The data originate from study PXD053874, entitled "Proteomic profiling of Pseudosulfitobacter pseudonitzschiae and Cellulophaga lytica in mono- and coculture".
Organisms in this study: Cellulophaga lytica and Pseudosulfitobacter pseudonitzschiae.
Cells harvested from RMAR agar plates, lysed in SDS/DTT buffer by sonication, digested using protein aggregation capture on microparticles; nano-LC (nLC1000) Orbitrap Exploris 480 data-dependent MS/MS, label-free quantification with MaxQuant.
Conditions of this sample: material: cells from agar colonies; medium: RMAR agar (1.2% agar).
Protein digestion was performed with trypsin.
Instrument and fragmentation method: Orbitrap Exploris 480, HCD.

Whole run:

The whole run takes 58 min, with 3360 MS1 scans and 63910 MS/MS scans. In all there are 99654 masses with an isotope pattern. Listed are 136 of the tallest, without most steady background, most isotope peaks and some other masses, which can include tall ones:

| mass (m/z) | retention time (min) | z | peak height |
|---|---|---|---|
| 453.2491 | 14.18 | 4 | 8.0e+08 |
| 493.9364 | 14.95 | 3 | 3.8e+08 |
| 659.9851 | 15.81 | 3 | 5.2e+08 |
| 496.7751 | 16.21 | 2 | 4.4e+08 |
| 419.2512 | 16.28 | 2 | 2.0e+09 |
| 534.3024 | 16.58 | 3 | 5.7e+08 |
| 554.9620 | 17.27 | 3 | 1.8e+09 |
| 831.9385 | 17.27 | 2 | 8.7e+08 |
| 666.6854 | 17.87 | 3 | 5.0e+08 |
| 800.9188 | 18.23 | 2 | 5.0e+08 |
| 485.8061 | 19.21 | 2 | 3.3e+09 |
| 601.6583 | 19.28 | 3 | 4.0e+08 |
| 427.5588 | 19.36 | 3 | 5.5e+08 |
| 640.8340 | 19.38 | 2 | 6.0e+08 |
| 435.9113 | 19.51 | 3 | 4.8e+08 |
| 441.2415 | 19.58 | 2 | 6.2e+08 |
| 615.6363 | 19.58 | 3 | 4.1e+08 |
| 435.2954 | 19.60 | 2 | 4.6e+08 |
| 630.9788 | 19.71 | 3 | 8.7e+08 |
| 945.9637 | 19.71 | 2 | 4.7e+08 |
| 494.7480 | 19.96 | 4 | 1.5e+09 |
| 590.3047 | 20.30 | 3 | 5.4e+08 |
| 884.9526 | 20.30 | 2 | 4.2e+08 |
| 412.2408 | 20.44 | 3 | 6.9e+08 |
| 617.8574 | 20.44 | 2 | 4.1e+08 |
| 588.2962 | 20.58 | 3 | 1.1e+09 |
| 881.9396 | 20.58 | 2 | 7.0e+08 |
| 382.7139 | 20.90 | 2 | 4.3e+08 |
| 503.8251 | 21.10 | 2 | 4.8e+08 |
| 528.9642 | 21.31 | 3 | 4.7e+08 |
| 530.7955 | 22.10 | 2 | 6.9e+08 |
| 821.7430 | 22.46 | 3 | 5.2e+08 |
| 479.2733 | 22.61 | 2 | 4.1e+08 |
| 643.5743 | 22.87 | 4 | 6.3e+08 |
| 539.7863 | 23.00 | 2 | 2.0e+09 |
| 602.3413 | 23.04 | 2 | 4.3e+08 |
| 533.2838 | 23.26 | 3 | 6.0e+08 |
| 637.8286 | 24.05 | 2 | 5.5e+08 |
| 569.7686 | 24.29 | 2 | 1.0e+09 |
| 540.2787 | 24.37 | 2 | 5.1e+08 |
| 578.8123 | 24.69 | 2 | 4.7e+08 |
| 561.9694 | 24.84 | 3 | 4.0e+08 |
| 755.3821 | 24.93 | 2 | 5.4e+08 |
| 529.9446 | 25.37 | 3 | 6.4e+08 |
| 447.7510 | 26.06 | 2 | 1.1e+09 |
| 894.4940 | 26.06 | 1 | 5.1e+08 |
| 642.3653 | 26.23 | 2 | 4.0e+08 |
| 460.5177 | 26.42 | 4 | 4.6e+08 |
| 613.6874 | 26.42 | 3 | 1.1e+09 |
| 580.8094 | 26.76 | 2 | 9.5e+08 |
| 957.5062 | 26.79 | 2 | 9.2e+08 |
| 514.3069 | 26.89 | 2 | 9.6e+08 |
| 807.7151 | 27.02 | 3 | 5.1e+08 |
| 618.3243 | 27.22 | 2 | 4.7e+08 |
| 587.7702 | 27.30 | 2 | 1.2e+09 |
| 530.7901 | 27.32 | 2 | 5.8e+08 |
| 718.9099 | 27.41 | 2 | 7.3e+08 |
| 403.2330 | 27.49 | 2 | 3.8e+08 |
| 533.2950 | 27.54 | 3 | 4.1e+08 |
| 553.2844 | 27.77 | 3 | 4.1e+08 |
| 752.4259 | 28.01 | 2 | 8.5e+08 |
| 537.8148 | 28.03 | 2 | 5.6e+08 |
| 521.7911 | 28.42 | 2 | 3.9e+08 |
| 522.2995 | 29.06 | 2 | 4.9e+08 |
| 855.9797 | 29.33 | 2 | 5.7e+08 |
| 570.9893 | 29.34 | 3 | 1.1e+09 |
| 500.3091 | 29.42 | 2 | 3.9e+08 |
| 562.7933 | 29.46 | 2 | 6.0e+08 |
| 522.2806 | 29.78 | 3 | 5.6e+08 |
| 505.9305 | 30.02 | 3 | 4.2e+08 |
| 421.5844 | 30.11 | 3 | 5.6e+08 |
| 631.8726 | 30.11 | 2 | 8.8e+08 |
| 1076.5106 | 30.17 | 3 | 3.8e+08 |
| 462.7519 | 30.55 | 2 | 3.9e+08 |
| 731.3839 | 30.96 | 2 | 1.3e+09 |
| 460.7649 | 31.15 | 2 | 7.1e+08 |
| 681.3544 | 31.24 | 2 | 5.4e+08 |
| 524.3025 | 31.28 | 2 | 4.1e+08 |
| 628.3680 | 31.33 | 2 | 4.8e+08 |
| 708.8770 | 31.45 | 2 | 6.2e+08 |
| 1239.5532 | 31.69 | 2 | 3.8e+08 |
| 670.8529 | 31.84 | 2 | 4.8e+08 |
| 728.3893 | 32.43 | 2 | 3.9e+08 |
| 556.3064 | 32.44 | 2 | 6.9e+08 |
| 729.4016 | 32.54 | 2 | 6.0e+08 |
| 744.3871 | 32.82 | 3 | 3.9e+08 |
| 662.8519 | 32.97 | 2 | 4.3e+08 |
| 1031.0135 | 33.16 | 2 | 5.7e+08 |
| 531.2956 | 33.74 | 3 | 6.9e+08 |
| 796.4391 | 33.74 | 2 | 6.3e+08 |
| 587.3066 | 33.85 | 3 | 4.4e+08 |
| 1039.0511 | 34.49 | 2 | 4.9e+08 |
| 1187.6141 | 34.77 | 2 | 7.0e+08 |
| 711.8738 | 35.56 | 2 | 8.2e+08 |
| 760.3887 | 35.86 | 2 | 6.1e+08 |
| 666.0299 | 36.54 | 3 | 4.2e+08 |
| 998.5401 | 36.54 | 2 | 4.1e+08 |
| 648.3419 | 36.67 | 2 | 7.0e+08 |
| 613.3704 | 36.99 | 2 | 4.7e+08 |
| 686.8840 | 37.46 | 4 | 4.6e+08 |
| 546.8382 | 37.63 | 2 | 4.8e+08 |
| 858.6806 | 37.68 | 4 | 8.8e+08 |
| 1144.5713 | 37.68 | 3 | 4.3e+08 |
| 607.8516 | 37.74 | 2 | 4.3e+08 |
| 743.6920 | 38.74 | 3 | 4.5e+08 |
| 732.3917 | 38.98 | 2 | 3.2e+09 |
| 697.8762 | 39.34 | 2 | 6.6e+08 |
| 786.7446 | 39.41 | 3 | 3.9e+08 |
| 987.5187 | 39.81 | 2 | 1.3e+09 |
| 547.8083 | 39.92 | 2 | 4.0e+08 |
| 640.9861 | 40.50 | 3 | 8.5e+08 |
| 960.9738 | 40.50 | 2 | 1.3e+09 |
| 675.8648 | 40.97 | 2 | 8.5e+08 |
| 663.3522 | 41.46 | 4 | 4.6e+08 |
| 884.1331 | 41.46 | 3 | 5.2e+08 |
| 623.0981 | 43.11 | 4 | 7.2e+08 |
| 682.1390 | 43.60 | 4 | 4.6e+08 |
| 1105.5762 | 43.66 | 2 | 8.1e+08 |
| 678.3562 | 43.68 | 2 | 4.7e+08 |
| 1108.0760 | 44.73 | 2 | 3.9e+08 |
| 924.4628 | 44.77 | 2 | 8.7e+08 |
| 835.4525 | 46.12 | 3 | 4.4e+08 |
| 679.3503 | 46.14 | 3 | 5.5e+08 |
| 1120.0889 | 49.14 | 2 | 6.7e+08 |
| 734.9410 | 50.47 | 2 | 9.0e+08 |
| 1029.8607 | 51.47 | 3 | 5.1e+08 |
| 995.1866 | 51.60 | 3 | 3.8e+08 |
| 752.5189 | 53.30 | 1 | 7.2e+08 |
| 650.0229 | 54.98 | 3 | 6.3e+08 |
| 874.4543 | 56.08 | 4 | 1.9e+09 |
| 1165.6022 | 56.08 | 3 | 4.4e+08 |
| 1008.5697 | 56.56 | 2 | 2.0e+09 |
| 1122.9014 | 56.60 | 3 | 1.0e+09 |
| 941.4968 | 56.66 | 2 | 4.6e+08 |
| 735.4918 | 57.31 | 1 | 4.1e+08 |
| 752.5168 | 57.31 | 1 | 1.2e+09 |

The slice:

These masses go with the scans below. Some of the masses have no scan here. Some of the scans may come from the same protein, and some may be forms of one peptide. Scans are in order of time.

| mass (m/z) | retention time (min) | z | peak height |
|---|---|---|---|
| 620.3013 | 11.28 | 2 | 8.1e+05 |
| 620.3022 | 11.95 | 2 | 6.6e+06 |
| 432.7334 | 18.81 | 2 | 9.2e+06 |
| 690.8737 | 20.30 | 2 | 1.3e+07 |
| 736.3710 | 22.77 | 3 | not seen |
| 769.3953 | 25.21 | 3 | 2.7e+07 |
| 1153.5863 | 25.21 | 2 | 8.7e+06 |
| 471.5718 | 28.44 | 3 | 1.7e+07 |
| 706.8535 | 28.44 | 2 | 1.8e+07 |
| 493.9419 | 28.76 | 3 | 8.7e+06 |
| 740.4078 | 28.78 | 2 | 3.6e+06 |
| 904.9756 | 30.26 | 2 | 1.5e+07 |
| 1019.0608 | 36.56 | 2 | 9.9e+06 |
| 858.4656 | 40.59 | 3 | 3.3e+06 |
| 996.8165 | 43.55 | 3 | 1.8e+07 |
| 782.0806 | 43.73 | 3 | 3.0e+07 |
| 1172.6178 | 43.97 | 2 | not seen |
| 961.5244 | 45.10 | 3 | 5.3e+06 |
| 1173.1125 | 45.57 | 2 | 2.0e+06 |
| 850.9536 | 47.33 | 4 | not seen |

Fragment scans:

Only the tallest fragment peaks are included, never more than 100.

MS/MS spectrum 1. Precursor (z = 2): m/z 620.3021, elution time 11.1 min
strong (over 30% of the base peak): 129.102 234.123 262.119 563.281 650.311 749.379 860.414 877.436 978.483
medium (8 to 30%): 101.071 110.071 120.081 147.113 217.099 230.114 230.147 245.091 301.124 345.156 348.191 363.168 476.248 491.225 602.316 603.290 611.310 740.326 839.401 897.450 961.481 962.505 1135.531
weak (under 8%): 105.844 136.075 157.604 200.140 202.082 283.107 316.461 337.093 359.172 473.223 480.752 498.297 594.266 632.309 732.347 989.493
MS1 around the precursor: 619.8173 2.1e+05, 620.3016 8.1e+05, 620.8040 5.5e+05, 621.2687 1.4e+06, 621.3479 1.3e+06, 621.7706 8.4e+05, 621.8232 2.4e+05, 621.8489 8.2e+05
Ions assigned:
147.113,y1
348.191,y3
476.248,y4
563.281,y5
650.311,y6
749.379,y7
877.436,y8
978.483,y9
262.119,b2
363.168,b3
491.225,b4
129.102,y1-H2O
732.347,y7-NH3
860.414,y8-NH3
245.091,b2-NH3
345.156,b3-H2O
234.123,a2
202.082,NS internal
230.114,TQ internal
101.071,imm(Q)
120.081,imm(F)
Peptide: NFTQVSSQNSK
Assignment confidence: 99%
Protein: Uncharacterized protein (Celly_2765, F0RB05)

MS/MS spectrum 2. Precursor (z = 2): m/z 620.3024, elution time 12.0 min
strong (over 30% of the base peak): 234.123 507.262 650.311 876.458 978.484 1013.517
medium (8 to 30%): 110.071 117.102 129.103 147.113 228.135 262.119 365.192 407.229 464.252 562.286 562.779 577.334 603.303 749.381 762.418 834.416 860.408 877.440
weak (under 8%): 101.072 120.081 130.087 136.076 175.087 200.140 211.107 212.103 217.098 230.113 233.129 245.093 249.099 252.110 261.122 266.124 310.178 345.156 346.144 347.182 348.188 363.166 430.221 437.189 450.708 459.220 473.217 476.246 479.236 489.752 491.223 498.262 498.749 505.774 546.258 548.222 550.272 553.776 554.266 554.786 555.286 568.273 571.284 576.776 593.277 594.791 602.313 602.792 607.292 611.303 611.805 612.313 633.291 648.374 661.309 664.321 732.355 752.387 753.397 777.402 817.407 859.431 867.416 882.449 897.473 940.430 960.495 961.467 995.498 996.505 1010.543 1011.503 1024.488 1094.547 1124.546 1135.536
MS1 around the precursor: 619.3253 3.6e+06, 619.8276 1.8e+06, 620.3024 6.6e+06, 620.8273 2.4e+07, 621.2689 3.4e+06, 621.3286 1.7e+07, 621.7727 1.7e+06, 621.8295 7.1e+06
Same precursor as scan 1. Shared peaks include scan 1's b4, y1, y3, y4, y6, y7, y8 and y9.
Ions assigned:
147.113,y1
348.188,y3
476.246,y4
650.311,y6
749.381,y7
877.440,y8
978.484,y9
489.752,y9 2+
262.119,b2
363.166,b3
491.223,b4
129.103,y1-H2O
130.087,y1-NH3
459.220,y4-NH3
546.258,y5-NH3
633.291,y6-NH3
732.355,y7-NH3
859.431,y8-H2O
860.408,y8-NH3
430.221,y8-H2O 2+
961.467,y9-NH3
245.093,b2-NH3
345.156,b3-H2O
346.144,b3-NH3
473.217,b4-H2O
234.123,a2
611.303,precursor-H2O 2+
101.072,imm(Q)
120.081,imm(F)
611.805,precursor-H2O 2+ 13C
Peptide: NFTQVSSQNSK
Assignment confidence: 99%
Protein: Uncharacterized protein (Celly_2765, F0RB05)
Likely also present: VQHNNALGPYK (2+), giving b2 228.135, y2 310.178, b3 365.192, y3 407.229, y4 464.252, b4 479.236, y5 577.334, b5 593.277, y6 648.374, b6 664.321, y7 762.418, b7 777.402, b8 834.416, y8 876.458, y9 1013.517

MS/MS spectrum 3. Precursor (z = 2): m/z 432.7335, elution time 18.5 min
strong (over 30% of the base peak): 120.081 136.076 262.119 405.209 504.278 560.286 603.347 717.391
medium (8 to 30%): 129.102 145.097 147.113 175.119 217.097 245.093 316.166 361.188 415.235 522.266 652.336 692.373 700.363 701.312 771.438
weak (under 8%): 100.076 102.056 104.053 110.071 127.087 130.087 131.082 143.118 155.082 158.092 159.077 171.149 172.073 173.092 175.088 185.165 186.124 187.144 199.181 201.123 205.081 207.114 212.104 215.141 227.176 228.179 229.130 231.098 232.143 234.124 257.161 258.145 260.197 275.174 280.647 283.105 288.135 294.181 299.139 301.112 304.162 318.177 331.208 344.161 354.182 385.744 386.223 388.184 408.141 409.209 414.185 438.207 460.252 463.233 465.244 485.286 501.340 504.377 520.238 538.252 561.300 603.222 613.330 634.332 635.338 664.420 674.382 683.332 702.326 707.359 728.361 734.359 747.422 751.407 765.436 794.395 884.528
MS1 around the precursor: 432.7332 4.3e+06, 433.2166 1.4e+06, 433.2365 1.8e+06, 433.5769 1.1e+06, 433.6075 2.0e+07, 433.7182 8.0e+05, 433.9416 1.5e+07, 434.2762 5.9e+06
Ions assigned:
175.119,y1
304.162,y2
405.209,y3
504.278,y4
603.347,y5
717.391,y6
262.119,b2
361.188,b3
460.252,b4
561.300,b5
158.092,y1-NH3
388.184,y3-NH3
700.363,y6-NH3
245.093,b2-NH3
344.161,b3-NH3
234.124,a2
201.123,VT internal
231.098,TE internal
102.056,imm(E)
120.081,imm(F)
Peptide: FNVVTER
Assignment confidence: 99%
Protein: Uncharacterized protein (Celly_2765, F0RB05)

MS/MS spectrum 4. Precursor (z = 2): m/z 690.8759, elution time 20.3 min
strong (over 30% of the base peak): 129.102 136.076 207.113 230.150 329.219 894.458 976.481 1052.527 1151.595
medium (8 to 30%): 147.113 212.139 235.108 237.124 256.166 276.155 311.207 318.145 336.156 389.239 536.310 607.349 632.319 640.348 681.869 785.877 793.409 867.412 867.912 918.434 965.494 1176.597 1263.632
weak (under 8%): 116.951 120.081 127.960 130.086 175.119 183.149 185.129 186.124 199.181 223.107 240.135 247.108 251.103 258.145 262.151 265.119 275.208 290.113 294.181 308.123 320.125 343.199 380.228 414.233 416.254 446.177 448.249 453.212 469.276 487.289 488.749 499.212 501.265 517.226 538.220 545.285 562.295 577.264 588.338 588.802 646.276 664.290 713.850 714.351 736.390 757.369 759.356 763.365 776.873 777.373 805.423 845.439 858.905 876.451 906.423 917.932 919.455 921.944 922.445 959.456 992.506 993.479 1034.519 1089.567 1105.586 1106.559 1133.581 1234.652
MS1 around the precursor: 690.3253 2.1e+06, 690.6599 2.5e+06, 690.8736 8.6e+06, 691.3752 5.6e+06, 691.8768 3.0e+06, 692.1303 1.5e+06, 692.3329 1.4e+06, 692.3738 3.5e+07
Ions assigned:
147.113,y1
276.155,y2
389.239,y3
536.310,y4
607.349,y5
736.390,y6
793.409,y7
894.458,y8
965.494,y9
1052.527,y10
1151.595,y11
640.348,y12 2+
230.150,b2
329.219,b3
416.254,b4
487.289,b5
588.338,b6
845.439,b9
992.506,b10
1105.586,b11
129.102,y1-H2O
130.086,y1-NH3
258.145,y2-H2O
876.451,y8-H2O
1034.519,y10-H2O
1133.581,y11-H2O
212.139,b2-H2O
311.207,b3-H2O
469.276,b5-H2O
757.369,b8-NH3
681.869,precursor-H2O 2+
120.081,imm(F)
Peptide: TKVSATGEAFLEK
Assignment confidence: 99%
Protein: Uncharacterized protein (Celly_2765, F0RB05)
Likely also present: AYTYGSYSSIGNDKNSVSR (3+), giving y1 175.119, b2 235.108, y2 262.151, b3 336.156, y4 448.249, y5 562.295, y8 919.455, y9 976.481, y10 1089.567, y11 1176.597, y12 1263.632

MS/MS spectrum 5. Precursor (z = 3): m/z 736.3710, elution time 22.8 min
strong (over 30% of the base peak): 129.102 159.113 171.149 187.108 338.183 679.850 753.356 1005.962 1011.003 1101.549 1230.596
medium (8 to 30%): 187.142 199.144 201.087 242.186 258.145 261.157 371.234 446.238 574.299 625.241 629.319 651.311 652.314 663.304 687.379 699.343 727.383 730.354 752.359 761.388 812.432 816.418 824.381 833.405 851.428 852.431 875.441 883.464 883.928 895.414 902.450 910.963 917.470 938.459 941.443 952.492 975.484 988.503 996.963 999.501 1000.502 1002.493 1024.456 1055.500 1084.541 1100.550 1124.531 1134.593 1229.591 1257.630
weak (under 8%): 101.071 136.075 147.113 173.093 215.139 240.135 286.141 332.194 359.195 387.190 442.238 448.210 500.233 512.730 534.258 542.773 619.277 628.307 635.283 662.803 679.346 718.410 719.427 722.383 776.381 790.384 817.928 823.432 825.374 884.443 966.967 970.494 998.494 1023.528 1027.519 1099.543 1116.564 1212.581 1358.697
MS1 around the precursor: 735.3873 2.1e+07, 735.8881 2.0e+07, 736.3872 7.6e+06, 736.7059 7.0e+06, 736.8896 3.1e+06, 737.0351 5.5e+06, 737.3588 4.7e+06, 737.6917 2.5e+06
Ions assigned:
147.113,y1
261.157,y2
332.194,y3
446.238,y4
574.299,y5
687.379,y6
816.418,y7
917.470,y8
988.503,y9
1116.564,y10
1230.596,y11
1358.697,y12
679.850,y12 2+
761.388,y13 2+
817.928,y14 2+
875.441,y15 2+
910.963,y16 2+
975.484,y17 2+
1011.003,y18 2+
187.108,b2
258.145,b3
387.190,b4
938.459,b17 2+
129.102,y1-H2O
970.494,y9-H2O
1099.543,y10-NH3
902.450,y16-NH3 2+
966.967,y17-NH3 2+
1002.493,y18-NH3 2+
240.135,b3-H2O
752.359,b14-NH3 2+
159.113,a2
359.195,a4
173.093,AT internal
201.087,AE internal
442.238,KNQA internal
101.071,imm(Q)
136.075,imm(Y)
Peptide: SVAEADLYKNQATELQNANK
Assignment confidence: 99%
Protein: Uncharacterized protein (Celly_2765, F0RB05)

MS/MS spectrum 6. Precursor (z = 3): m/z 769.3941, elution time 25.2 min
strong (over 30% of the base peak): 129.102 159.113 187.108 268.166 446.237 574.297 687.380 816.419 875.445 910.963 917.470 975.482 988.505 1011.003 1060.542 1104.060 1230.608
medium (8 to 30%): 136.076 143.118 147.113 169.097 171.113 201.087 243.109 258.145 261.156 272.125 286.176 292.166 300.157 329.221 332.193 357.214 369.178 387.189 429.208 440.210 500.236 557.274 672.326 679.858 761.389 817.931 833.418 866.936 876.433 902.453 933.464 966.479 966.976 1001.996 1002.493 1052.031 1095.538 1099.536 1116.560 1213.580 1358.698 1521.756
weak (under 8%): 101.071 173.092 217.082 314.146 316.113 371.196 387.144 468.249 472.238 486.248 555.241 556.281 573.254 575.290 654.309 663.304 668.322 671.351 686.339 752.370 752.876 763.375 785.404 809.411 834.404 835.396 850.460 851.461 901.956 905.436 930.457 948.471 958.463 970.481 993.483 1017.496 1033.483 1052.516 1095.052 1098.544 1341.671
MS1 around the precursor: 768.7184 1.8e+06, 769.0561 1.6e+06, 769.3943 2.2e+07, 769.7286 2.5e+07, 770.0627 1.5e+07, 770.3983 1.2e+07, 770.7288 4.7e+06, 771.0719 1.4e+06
Compared with scan 5, the neutral mass is about 99.07 Da heavier. Shared peaks include scan 5's y12, y12 2+, y13 2+, y14 2+, y15 2+, y16 2+, y17 2+ and y18 2+. Moved by the same mass: that scan's b2 to 286.176 (b3 here), b3 to 357.214 (b4 here).
Ions assigned:
147.113,y1
261.156,y2
332.193,y3
446.237,y4
574.297,y5
687.380,y6
816.419,y7
917.470,y8
988.505,y9
1116.560,y10
1230.608,y11
1358.698,y12
679.858,y12 2+
1521.756,y13
761.389,y13 2+
817.931,y14 2+
875.445,y15 2+
910.963,y16 2+
975.482,y17 2+
1011.003,y18 2+
1060.542,y19 2+
1104.060,y20 2+
187.108,b2
286.176,b3
357.214,b4
672.326,b7
785.404,b8
948.471,b9
866.936,b16 2+
129.102,y1-H2O
429.208,y4-NH3
557.274,y5-NH3
1098.544,y10-H2O
1099.536,y10-NH3
1213.580,y11-NH3
1341.671,y12-NH3
671.351,y12-NH3 2+
752.876,y13-NH3 2+
809.411,y14-NH3 2+
901.956,y16-H2O 2+
902.453,y16-NH3 2+
966.479,y17-H2O 2+
966.976,y17-NH3 2+
1001.996,y18-H2O 2+
1002.493,y18-NH3 2+
1052.031,y19-NH3 2+
1095.052,y20-H2O 2+
1095.538,y20-NH3 2+
169.097,b2-H2O
268.166,b3-H2O
468.249,b5-H2O
654.309,b7-H2O
930.457,b9-H2O
159.113,a2
329.221,a4
143.118,VA-CO internal
171.113,VA internal
173.092,AT internal
201.087,AE internal
243.109,NQ internal
258.145,SVA internal
272.125,AEA internal
292.166,YK internal
300.157,VAE internal
314.146,NQA internal
316.113,EAD internal
371.196,ELQ internal
387.189,SVAE internal
472.238,TELQ internal
101.071,imm(Q)
136.076,imm(Y)
Peptide: VSVAEADLYKNQATELQNANK
Assignment confidence: 99%
Protein: Uncharacterized protein (Celly_2765, F0RB05)

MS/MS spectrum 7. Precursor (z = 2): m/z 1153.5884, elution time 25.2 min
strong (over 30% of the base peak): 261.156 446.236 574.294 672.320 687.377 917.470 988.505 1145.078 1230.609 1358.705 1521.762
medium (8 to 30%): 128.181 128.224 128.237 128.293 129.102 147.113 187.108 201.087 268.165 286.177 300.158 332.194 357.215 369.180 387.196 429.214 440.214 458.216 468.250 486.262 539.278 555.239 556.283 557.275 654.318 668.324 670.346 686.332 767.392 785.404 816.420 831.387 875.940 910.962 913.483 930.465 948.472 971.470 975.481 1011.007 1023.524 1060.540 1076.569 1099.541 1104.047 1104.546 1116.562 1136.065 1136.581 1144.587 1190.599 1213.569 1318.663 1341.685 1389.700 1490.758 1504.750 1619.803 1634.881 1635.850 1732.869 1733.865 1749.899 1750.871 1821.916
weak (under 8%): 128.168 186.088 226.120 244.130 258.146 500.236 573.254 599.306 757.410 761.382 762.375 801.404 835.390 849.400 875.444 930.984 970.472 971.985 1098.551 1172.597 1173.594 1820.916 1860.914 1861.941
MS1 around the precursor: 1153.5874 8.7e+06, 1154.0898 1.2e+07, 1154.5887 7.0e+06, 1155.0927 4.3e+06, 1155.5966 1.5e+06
The same neutral mass as scan 6, in a different charge state and at about the same time. The peaks in common include that scan's y13, y13 2+, y15 2+, y16 2+, y17 2+, y18 2+, y19 2+ and y20 2+.
Ions assigned:
147.113,y1
261.156,y2
332.194,y3
446.236,y4
574.294,y5
687.377,y6
816.420,y7
917.470,y8
988.505,y9
1116.562,y10
1230.609,y11
1358.705,y12
1521.762,y13
761.382,y13 2+
1634.881,y14
1749.899,y15
875.444,y15 2+
1820.916,y16
910.962,y16 2+
975.481,y17 2+
1011.007,y18 2+
1060.540,y19 2+
1104.047,y20 2+
187.108,b2
286.177,b3
357.215,b4
486.262,b5
672.320,b7
785.404,b8
948.472,b9
1076.569,b10
1190.599,b11
1318.663,b12
1389.700,b13
1490.758,b14
1619.803,b15
1732.869,b16
1860.914,b17
930.984,b17 2+
1023.524,b19 2+
129.102,y1-H2O
244.130,y2-NH3
429.214,y4-NH3
557.275,y5-NH3
670.346,y6-NH3
971.470,y9-NH3
1098.551,y10-H2O
1099.541,y10-NH3
1213.569,y11-NH3
1341.685,y12-NH3
1504.750,y13-NH3
268.165,b3-H2O
468.250,b5-H2O
539.278,b6-H2O
654.318,b7-H2O
767.392,b8-H2O
930.465,b9-H2O
1172.597,b11-H2O
1173.594,b11-NH3
801.404,b15-H2O 2+
757.410,a8
1144.587,precursor-H2O 2+
1145.078,precursor-NH3 2+
186.088,NA internal
201.087,AE internal
258.146,SVA internal
300.158,VAE internal
875.940,y15 2+ 13C
1104.546,y20 2+ 13C
1733.865,b16 13C
1821.916,y16 13C
Peptide: VSVAEADLYKNQATELQNANK
Assignment confidence: 99%
Protein: Uncharacterized protein (Celly_2765, F0RB05)

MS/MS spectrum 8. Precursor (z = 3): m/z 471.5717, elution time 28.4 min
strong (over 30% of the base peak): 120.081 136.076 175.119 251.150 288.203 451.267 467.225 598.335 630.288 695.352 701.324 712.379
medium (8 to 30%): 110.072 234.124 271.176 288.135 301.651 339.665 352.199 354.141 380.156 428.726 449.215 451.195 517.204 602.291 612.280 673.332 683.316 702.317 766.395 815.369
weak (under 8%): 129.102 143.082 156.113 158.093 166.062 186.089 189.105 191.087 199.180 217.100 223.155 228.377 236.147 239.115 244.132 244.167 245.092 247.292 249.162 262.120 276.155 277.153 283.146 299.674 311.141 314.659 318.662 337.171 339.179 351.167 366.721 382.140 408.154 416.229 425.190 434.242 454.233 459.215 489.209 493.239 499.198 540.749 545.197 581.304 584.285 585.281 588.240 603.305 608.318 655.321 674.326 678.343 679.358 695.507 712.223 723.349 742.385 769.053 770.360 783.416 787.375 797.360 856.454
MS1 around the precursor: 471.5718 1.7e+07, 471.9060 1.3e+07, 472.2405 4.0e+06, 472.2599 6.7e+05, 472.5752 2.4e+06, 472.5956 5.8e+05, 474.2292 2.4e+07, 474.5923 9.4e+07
Ions assigned:
175.119,y1
288.203,y2
451.267,y3
598.335,y4
299.674,y4 2+
712.379,y5
783.416,y6
251.150,b2
352.199,b3
467.225,b4
630.288,b5
701.324,b6
351.167,b6 2+
815.369,b7
158.093,y1-NH3
271.176,y2-NH3
434.242,y3-NH3
581.304,y4-NH3
695.352,y5-NH3
766.395,y6-NH3
449.215,b4-H2O
612.280,b5-H2O
683.316,b6-H2O
797.360,b7-H2O
223.155,a2
602.291,a5
673.332,a6
787.375,a7
186.089,AN internal
234.124,NF-CO internal
239.115,HT internal
249.162,YL-CO internal
262.120,NF internal
277.153,YL internal
283.146,FY-CO internal
311.141,FY internal
354.141,HTD internal
517.204,HTDY internal
110.072,imm(H)
120.081,imm(F)
136.076,imm(Y)
Peptide: IHTDYANFYLR
Assignment confidence: 99%
Protein: Uncharacterized protein (Celly_2765, F0RB05)

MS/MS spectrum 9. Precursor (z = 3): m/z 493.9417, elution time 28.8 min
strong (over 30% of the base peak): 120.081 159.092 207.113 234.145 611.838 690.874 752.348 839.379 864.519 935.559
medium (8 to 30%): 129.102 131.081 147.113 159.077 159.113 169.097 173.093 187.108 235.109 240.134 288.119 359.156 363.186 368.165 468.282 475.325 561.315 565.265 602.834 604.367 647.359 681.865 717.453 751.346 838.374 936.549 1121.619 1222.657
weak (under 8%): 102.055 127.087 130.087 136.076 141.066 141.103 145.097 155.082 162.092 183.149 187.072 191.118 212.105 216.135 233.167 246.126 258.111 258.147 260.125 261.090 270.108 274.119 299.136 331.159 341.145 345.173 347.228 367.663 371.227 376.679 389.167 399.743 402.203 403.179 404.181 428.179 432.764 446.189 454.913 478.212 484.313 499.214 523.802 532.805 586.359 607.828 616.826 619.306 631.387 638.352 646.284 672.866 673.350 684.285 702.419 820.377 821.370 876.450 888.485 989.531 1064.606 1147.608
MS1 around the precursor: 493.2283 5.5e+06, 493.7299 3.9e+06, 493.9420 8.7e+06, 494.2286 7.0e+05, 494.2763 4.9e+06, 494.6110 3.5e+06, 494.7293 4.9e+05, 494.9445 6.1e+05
Ions assigned:
147.113,y1
234.145,y2
347.228,y3
475.325,y4
604.367,y5
717.453,y6
864.519,y7
432.764,y7 2+
935.559,y8
468.282,y8 2+
1064.606,y9
532.805,y9 2+
1121.619,y10
561.315,y10 2+
1222.657,y11
611.838,y11 2+
647.359,y12 2+
690.874,y13 2+
187.108,b2
258.147,b3
876.450,b9
129.102,y1-H2O
130.087,y1-NH3
216.135,y2-H2O
586.359,y5-H2O
523.802,y9-H2O 2+
602.834,y11-H2O 2+
638.352,y12-H2O 2+
681.865,y13-H2O 2+
169.097,b2-H2O
240.134,b3-H2O
159.113,a2
131.081,SA-CO internal
141.066,SA-H2O internal
145.097,AT-CO internal
155.082,AT-H2O internal
159.077,SA internal
173.093,AT internal
187.072,GE internal
258.111,GEA internal
260.125,SAT internal
270.108,TGE-H2O internal
288.119,TGE internal
359.156,ATGE internal
371.227,LEK internal
484.313,LEKI internal
102.055,imm(E)
120.081,imm(F)
Peptide: VSATGEAFLEKISK
Assignment confidence: 99%
Protein: Uncharacterized protein (Celly_2765, F0RB05)
Likely also present: FSWAMESK (2+), giving b2 235.109, y3 363.186, y5 565.265, y6 751.346, y7 838.374

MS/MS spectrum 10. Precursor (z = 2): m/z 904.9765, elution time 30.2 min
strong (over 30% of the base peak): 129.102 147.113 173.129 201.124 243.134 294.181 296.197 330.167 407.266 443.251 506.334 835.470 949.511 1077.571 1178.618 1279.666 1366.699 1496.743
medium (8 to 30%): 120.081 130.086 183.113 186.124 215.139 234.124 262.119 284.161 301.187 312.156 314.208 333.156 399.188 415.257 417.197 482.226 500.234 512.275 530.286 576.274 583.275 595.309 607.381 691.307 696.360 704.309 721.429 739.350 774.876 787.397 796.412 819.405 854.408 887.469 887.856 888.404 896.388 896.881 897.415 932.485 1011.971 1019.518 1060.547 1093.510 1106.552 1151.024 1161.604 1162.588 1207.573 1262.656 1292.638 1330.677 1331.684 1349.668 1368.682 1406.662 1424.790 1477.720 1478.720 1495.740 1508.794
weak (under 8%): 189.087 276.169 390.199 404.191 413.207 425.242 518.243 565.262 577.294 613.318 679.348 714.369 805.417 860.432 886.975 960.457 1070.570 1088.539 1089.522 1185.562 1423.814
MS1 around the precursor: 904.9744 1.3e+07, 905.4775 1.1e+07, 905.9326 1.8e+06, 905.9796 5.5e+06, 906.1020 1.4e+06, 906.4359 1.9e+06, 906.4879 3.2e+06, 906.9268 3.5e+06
Ions assigned:
147.113,y1
294.181,y2
407.266,y3
506.334,y4
607.381,y5
721.429,y6
835.470,y7
949.511,y8
1077.571,y9
1178.618,y10
1279.666,y11
1366.699,y12
1495.740,y13
201.124,b2
314.208,b3
443.251,b4
530.286,b5
860.432,b8
129.102,y1-H2O
130.086,y1-NH3
276.169,y2-H2O
932.485,y8-NH3
1060.547,y9-NH3
1349.668,y12-NH3
1477.720,y13-H2O
1478.720,y13-NH3
183.113,b2-H2O
296.197,b3-H2O
425.242,b4-H2O
512.275,b5-H2O
613.318,b6-H2O
714.369,b7-H2O
173.129,a2
415.257,a4
189.087,ST internal
215.139,LE-CO internal
243.134,LE internal
312.156,SLE-H2O internal
330.167,SLE internal
417.197,SLES internal
120.081,imm(F)
1496.743,y13 13C
Peptide: ISLESTTQNNNTVLFK
Assignment confidence: 99%
Protein: Uncharacterized protein (Celly_2765, F0RB05)

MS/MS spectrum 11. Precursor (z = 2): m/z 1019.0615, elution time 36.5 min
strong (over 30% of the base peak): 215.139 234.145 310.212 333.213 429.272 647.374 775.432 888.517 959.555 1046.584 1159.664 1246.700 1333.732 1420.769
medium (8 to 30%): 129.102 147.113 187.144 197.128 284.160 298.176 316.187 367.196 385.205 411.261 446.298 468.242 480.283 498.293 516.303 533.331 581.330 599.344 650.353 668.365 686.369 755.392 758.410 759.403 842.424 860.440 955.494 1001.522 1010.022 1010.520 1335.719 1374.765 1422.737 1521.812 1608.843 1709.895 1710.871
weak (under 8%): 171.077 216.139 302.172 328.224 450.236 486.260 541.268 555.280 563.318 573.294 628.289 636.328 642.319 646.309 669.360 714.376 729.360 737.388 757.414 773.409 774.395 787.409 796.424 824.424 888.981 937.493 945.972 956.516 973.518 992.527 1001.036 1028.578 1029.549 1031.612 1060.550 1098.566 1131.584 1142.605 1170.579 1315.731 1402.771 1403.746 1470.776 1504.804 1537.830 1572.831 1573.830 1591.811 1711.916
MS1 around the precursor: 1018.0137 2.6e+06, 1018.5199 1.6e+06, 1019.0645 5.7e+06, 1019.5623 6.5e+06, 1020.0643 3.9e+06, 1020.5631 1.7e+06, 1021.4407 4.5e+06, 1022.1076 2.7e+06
Ions assigned:
147.113,y1
234.145,y2
333.213,y3
446.298,y4
533.331,y5
647.374,y6
775.432,y7
888.517,y8
959.555,y9
1046.584,y10
1159.664,y11
1246.700,y12
1333.732,y13
1420.769,y14
1521.812,y15
1608.843,y16
1709.895,y17
215.139,b2
328.224,b3
429.272,b4
516.303,b5
1591.811,b16
129.102,y1-H2O
316.187,y3-NH3
757.414,y7-H2O
758.410,y7-NH3
1028.578,y10-H2O
1029.549,y10-NH3
1315.731,y13-H2O
1403.746,y14-NH3
197.128,b2-H2O
310.212,b3-H2O
411.261,b4-H2O
498.293,b5-H2O
599.344,b6-H2O
686.369,b7-H2O
773.409,b8-H2O
860.440,b9-H2O
973.518,b10-H2O
1060.550,b11-H2O
1131.584,b12-H2O
187.144,a2
284.160,ITS-H2O internal
302.172,ITS internal
Peptide: LTITSTSSSLSALQNSLVSK
Assignment confidence: 99%
Protein: Uncharacterized protein (Celly_2765, F0RB05)

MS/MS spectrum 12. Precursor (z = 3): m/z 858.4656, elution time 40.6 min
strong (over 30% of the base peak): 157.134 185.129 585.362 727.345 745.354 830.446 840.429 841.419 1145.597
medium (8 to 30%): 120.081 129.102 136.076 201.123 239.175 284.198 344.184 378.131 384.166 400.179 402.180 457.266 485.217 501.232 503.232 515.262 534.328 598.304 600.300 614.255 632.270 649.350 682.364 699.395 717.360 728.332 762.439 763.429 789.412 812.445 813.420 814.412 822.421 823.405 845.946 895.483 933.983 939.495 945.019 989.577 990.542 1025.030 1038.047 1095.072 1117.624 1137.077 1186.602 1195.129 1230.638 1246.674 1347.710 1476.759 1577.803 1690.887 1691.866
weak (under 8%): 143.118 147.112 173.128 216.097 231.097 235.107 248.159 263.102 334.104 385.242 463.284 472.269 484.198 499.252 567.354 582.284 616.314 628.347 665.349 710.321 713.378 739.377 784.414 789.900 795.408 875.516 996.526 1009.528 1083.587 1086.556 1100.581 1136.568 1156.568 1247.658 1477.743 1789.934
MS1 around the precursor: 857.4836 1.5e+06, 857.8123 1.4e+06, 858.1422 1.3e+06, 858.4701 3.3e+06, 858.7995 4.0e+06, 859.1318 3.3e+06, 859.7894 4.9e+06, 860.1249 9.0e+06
Ions assigned:
147.112,y1
248.159,y2
463.284,y4
534.328,y5
649.350,y6
762.439,y7
875.516,y8
989.577,y9
1117.624,y10
1246.674,y11
1347.710,y12
1476.759,y13
1577.803,y14
789.412,y14 2+
1690.887,y15
845.946,y15 2+
1789.934,y16
895.483,y16 2+
945.019,y17 2+
1009.528,y18 2+
1038.047,y19 2+
1095.072,y20 2+
1145.597,y21 2+
1195.129,y22 2+
1230.638,y23 2+
185.129,b2
284.198,b3
385.242,b4
784.414,b8
129.102,y1-H2O
1100.581,y10-NH3
665.349,y12-H2O 2+
1086.556,y20-NH3 2+
1136.568,y21-H2O 2+
1137.077,y21-NH3 2+
1186.602,y22-NH3 2+
157.134,a2
344.184,ITE internal
Peptide: IAVTNGEVVITETEQNILDASKTK
Assignment confidence: 99%
Protein: Uncharacterized protein (Celly_2765, F0RB05)

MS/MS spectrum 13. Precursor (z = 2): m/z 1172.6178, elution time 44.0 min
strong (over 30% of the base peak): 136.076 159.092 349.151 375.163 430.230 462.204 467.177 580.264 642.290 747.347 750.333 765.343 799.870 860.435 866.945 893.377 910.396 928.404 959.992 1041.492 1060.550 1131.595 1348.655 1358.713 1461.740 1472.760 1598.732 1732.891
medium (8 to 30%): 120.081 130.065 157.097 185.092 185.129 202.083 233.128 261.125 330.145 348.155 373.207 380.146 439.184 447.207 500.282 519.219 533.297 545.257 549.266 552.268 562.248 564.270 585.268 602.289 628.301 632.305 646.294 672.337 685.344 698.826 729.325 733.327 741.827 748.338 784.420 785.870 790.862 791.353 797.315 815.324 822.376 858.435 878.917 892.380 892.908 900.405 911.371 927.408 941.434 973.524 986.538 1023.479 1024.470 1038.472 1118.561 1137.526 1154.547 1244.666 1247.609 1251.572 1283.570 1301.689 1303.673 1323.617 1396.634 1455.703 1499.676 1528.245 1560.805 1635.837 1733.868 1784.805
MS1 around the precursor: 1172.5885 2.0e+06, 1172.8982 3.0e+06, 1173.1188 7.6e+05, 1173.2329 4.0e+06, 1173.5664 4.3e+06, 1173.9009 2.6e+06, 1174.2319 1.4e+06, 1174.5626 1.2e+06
Compared with scan 12, this peptide measures about 229.15 Da lighter. Shared peaks include that scan's b2 and b8. Moved by the same mass: scan 12's y7 to 533.297 (y5 here), y12 to 1118.561 (y10 here), y13 to 1247.609 (y11 here), y14 to 1348.655 (y12 here), y15 to 1461.740 (y13 here).
Ions assigned:
533.297,y5
1118.561,y10
1247.609,y11
1348.655,y12
1461.740,y13
1560.805,y14
185.129,b2
685.344,b7
784.420,b8
Peptide: IAVTNGEVVITETEQNILDASK
Assignment confidence: 90%
Protein: Uncharacterized protein (Celly_2765, F0RB05)

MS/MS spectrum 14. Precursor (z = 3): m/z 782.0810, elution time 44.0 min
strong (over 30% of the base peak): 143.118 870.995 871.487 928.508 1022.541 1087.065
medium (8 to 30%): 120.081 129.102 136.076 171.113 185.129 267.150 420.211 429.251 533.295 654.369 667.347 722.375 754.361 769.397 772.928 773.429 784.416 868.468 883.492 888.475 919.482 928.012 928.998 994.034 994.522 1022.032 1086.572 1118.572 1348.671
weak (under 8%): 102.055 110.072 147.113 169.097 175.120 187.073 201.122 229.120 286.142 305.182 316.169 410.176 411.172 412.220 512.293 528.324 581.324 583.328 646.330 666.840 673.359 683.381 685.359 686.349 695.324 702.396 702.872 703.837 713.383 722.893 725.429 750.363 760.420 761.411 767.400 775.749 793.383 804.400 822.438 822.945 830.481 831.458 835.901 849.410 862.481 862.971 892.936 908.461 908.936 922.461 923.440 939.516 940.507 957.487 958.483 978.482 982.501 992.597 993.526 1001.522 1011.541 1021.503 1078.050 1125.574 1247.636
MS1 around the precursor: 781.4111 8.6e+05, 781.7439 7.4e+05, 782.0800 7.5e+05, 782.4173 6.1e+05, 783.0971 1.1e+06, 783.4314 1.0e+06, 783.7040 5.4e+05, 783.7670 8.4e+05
Same neutral mass as scan 13, in a different charge state and at about the same time. Shared peaks include scan 13's b2, b7, b8, y5, y10 and y12.
Ions assigned:
147.113,y1
305.182,y3
420.211,y4
533.295,y5
267.150,y5 2+
760.420,y7
888.475,y8
1118.572,y10
1348.671,y12
185.129,b2
685.359,b7
784.416,b8
883.492,b9
129.102,y1-H2O
722.375,y13-H2O 2+
1022.032,y19-H2O 2+
667.347,b7-H2O
767.400,b8-NH3
102.055,imm(E)
Peptide: IAVTNGEVVITETEQNILDASK
Assignment confidence: 90%
Protein: Uncharacterized protein (Celly_2765, F0RB05)
Likely also present: APFIVFKDADIDAAVDAALHSR (3+), giving b2 169.097, y1 175.120, b3 316.169, b4 429.251, y4 512.293, y6 654.369, y7 769.397, y8 868.468, y11 1125.574

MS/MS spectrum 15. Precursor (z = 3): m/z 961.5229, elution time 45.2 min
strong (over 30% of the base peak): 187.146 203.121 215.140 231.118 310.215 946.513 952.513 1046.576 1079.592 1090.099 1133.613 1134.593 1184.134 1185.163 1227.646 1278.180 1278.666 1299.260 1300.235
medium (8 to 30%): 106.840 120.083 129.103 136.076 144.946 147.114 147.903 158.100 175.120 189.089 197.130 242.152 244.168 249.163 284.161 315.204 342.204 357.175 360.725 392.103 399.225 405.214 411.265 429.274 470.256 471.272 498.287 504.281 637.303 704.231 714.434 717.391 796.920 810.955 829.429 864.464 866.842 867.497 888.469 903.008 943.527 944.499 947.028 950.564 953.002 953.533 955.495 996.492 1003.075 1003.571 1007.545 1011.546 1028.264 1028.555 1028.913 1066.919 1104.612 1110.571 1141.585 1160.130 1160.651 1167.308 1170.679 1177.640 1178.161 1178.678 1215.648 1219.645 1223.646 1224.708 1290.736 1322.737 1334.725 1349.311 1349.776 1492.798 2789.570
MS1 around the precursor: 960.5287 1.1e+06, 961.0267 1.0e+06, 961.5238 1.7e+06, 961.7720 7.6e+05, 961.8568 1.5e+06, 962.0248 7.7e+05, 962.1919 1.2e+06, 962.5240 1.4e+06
Compared with scan 11, this peptide measures about 845.44 Da heavier. Shared peaks include scan 11's b2 and b4. Moved by the same mass: scan 11's y2 to 1079.592 (y9 here), y6 to 1492.798 (y13 here).
Ions assigned:
175.120,y1
405.214,y3
504.281,y4
717.391,y6
864.464,y7
1079.592,y9
1178.678,y10
1492.798,y13
810.955,y14 2+
867.497,y15 2+
903.008,y16 2+
946.513,y17 2+
1003.075,y18 2+
1046.576,y19 2+
1090.099,y20 2+
1133.613,y21 2+
1184.134,y22 2+
1227.646,y23 2+
1278.180,y24 2+
1334.725,y25 2+
215.140,b2
429.274,b4
1160.651,y10-H2O
197.130,b2-H2O
310.215,b3-H2O
411.265,b4-H2O
498.287,b5-H2O
187.146,a2
189.089,TS internal
242.152,LQ internal
315.204,VSK internal
120.083,imm(F)
1003.571,y18 2+ 13C
Peptide: LTITSTSSSLSALQNSLVSKFNVVTER
Assignment confidence: 99%
Protein: Uncharacterized protein (Celly_2765, F0RB05)

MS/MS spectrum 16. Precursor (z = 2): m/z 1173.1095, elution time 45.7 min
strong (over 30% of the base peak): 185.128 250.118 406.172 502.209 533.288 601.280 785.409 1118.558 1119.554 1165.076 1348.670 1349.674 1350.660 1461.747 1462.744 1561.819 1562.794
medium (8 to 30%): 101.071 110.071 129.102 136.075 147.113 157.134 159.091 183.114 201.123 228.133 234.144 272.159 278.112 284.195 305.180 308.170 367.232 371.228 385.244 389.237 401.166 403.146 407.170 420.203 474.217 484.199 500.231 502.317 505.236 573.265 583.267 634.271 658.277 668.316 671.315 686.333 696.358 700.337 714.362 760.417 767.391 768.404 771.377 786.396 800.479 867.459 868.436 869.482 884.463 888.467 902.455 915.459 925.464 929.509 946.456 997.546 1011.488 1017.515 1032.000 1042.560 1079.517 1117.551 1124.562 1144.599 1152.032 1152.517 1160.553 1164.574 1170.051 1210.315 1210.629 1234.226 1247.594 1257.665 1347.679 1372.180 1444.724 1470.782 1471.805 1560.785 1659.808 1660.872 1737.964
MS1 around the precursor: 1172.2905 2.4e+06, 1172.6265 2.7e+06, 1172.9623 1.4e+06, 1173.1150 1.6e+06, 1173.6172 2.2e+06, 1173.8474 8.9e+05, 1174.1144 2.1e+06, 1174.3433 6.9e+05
Compared with scan 14, this peptide measures about 0.98 Da heavier. Shared peaks include scan 14's y1, y3, y4, y5, y7, y8, y10 and y12. Moved by the same mass: scan 14's b7 to 686.333, b8 to 785.409, b9 to 884.463.
Ions assigned:
147.113,y1
234.144,y2
305.180,y3
420.203,y4
533.288,y5
760.417,y7
888.467,y8
1017.515,y9
1118.558,y10
1247.594,y11
1348.670,y12
1461.747,y13
1560.785,y14
185.128,b2
284.195,b3
385.244,b4
686.333,b7
785.409,b8
884.463,b9
997.546,b10
129.102,y1-H2O
1444.724,y13-NH3
367.232,b4-H2O
668.316,b7-H2O
767.391,b8-H2O
867.459,b9-NH3
1210.629,b12-NH3
157.134,a2
1164.574,precursor-NH3 2+
272.159,AVT internal
401.166,N(deam)GEV internal
403.146,TN(deam)GE internal
101.071,imm(Q)
1119.554,y10 13C
1165.076,precursor-NH3 2+ 13C
1349.674,y12 13C
Peptide: IAVTN(deam)GEVVITETEQNILDASK
Assignment confidence: 95%
Protein: Uncharacterized protein (Celly_2765, F0RB05)

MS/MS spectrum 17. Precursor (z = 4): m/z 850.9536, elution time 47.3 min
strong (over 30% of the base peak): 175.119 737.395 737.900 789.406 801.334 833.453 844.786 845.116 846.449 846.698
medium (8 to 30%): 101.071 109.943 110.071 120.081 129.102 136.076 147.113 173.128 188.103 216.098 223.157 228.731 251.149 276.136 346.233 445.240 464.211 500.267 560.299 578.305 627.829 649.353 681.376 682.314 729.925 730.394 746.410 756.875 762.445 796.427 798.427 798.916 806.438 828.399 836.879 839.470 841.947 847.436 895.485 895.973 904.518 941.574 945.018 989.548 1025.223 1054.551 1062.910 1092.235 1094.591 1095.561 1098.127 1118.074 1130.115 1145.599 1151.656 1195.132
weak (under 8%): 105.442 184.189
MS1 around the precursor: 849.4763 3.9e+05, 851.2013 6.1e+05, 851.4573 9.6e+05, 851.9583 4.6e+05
Against scan 12, the neutral mass is about 827.41 Da heavier. Shared peaks include scan 12's y1, y6, y7, y14 2+, y16 2+, y17 2+, y21 2+ and y22 2+.
Ions assigned:
147.113,y1
649.353,y6
762.445,y7
789.406,y14 2+
895.485,y16 2+
945.018,y17 2+
1145.599,y21 2+
1195.132,y22 2+
216.098,b2
129.102,y1-H2O
682.314,b7-H2O
1094.591,b11-NH3
847.436,b17-NH3 2+
101.071,a1
188.103,a2
846.449,precursor-H2O 4+
846.698,precursor-NH3 4+
Peptide: QSLGENAKIAVTNGEVVITETEQNILDASKTK
Assignment confidence: 90%
Protein: Uncharacterized protein (Celly_2765, F0RB05)

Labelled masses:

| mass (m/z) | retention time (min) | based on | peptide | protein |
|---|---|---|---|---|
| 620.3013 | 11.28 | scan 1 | NFTQVSSQNSK | Uncharacterized protein (F0RB05) |
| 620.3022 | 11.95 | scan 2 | NFTQVSSQNSK | Uncharacterized protein (F0RB05) |
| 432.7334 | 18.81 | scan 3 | FNVVTER | Uncharacterized protein (F0RB05) |
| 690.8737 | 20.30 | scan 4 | TKVSATGEAFLEK | Uncharacterized protein (F0RB05) |
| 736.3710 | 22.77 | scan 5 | SVAEADLYKNQATELQNANK | Uncharacterized protein (F0RB05) |
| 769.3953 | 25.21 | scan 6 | VSVAEADLYKNQATELQNANK | Uncharacterized protein (F0RB05) |
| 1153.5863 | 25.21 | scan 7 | VSVAEADLYKNQATELQNANK | Uncharacterized protein (F0RB05) |
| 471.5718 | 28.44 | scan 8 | IHTDYANFYLR | Uncharacterized protein (F0RB05) |
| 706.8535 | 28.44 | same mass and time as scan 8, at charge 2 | IHTDYANFYLR | Uncharacterized protein (F0RB05) |
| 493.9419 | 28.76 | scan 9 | VSATGEAFLEKISK | Uncharacterized protein (F0RB05) |
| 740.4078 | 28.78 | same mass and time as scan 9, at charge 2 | VSATGEAFLEKISK | Uncharacterized protein (F0RB05) |
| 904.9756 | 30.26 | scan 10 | ISLESTTQNNNTVLFK | Uncharacterized protein (F0RB05) |
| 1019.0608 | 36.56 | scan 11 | LTITSTSSSLSALQNSLVSK | Uncharacterized protein (F0RB05) |
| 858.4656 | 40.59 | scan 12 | IAVTNGEVVITETEQNILDASKTK | Uncharacterized protein (F0RB05) |
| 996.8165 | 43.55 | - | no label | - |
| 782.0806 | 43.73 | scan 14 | IAVTNGEVVITETEQNILDASK | Uncharacterized protein (F0RB05) |
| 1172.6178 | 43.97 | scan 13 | IAVTNGEVVITETEQNILDASK | Uncharacterized protein (F0RB05) |
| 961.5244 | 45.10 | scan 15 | LTITSTSSSLSALQNSLVSKFNVVTER | Uncharacterized protein (F0RB05) |
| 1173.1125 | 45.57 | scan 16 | IAVTN(deam)GEVVITETEQNILDASK | Uncharacterized protein (F0RB05) |
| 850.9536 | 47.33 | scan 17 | QSLGENAKIAVTNGEVVITETEQNILDASKTK | Uncharacterized protein (F0RB05) |

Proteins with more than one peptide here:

- Scans 1, 2, 3, 4, 5, 6, 7, 8, 9, 10, 11, 12, 13, 14, 15, 16 and 17: 13 peptides of Uncharacterized protein (Celly_2765, F0RB05). These scans cover residues 53-73, 81-91, 130-175 and 185-238 of its 247 residues.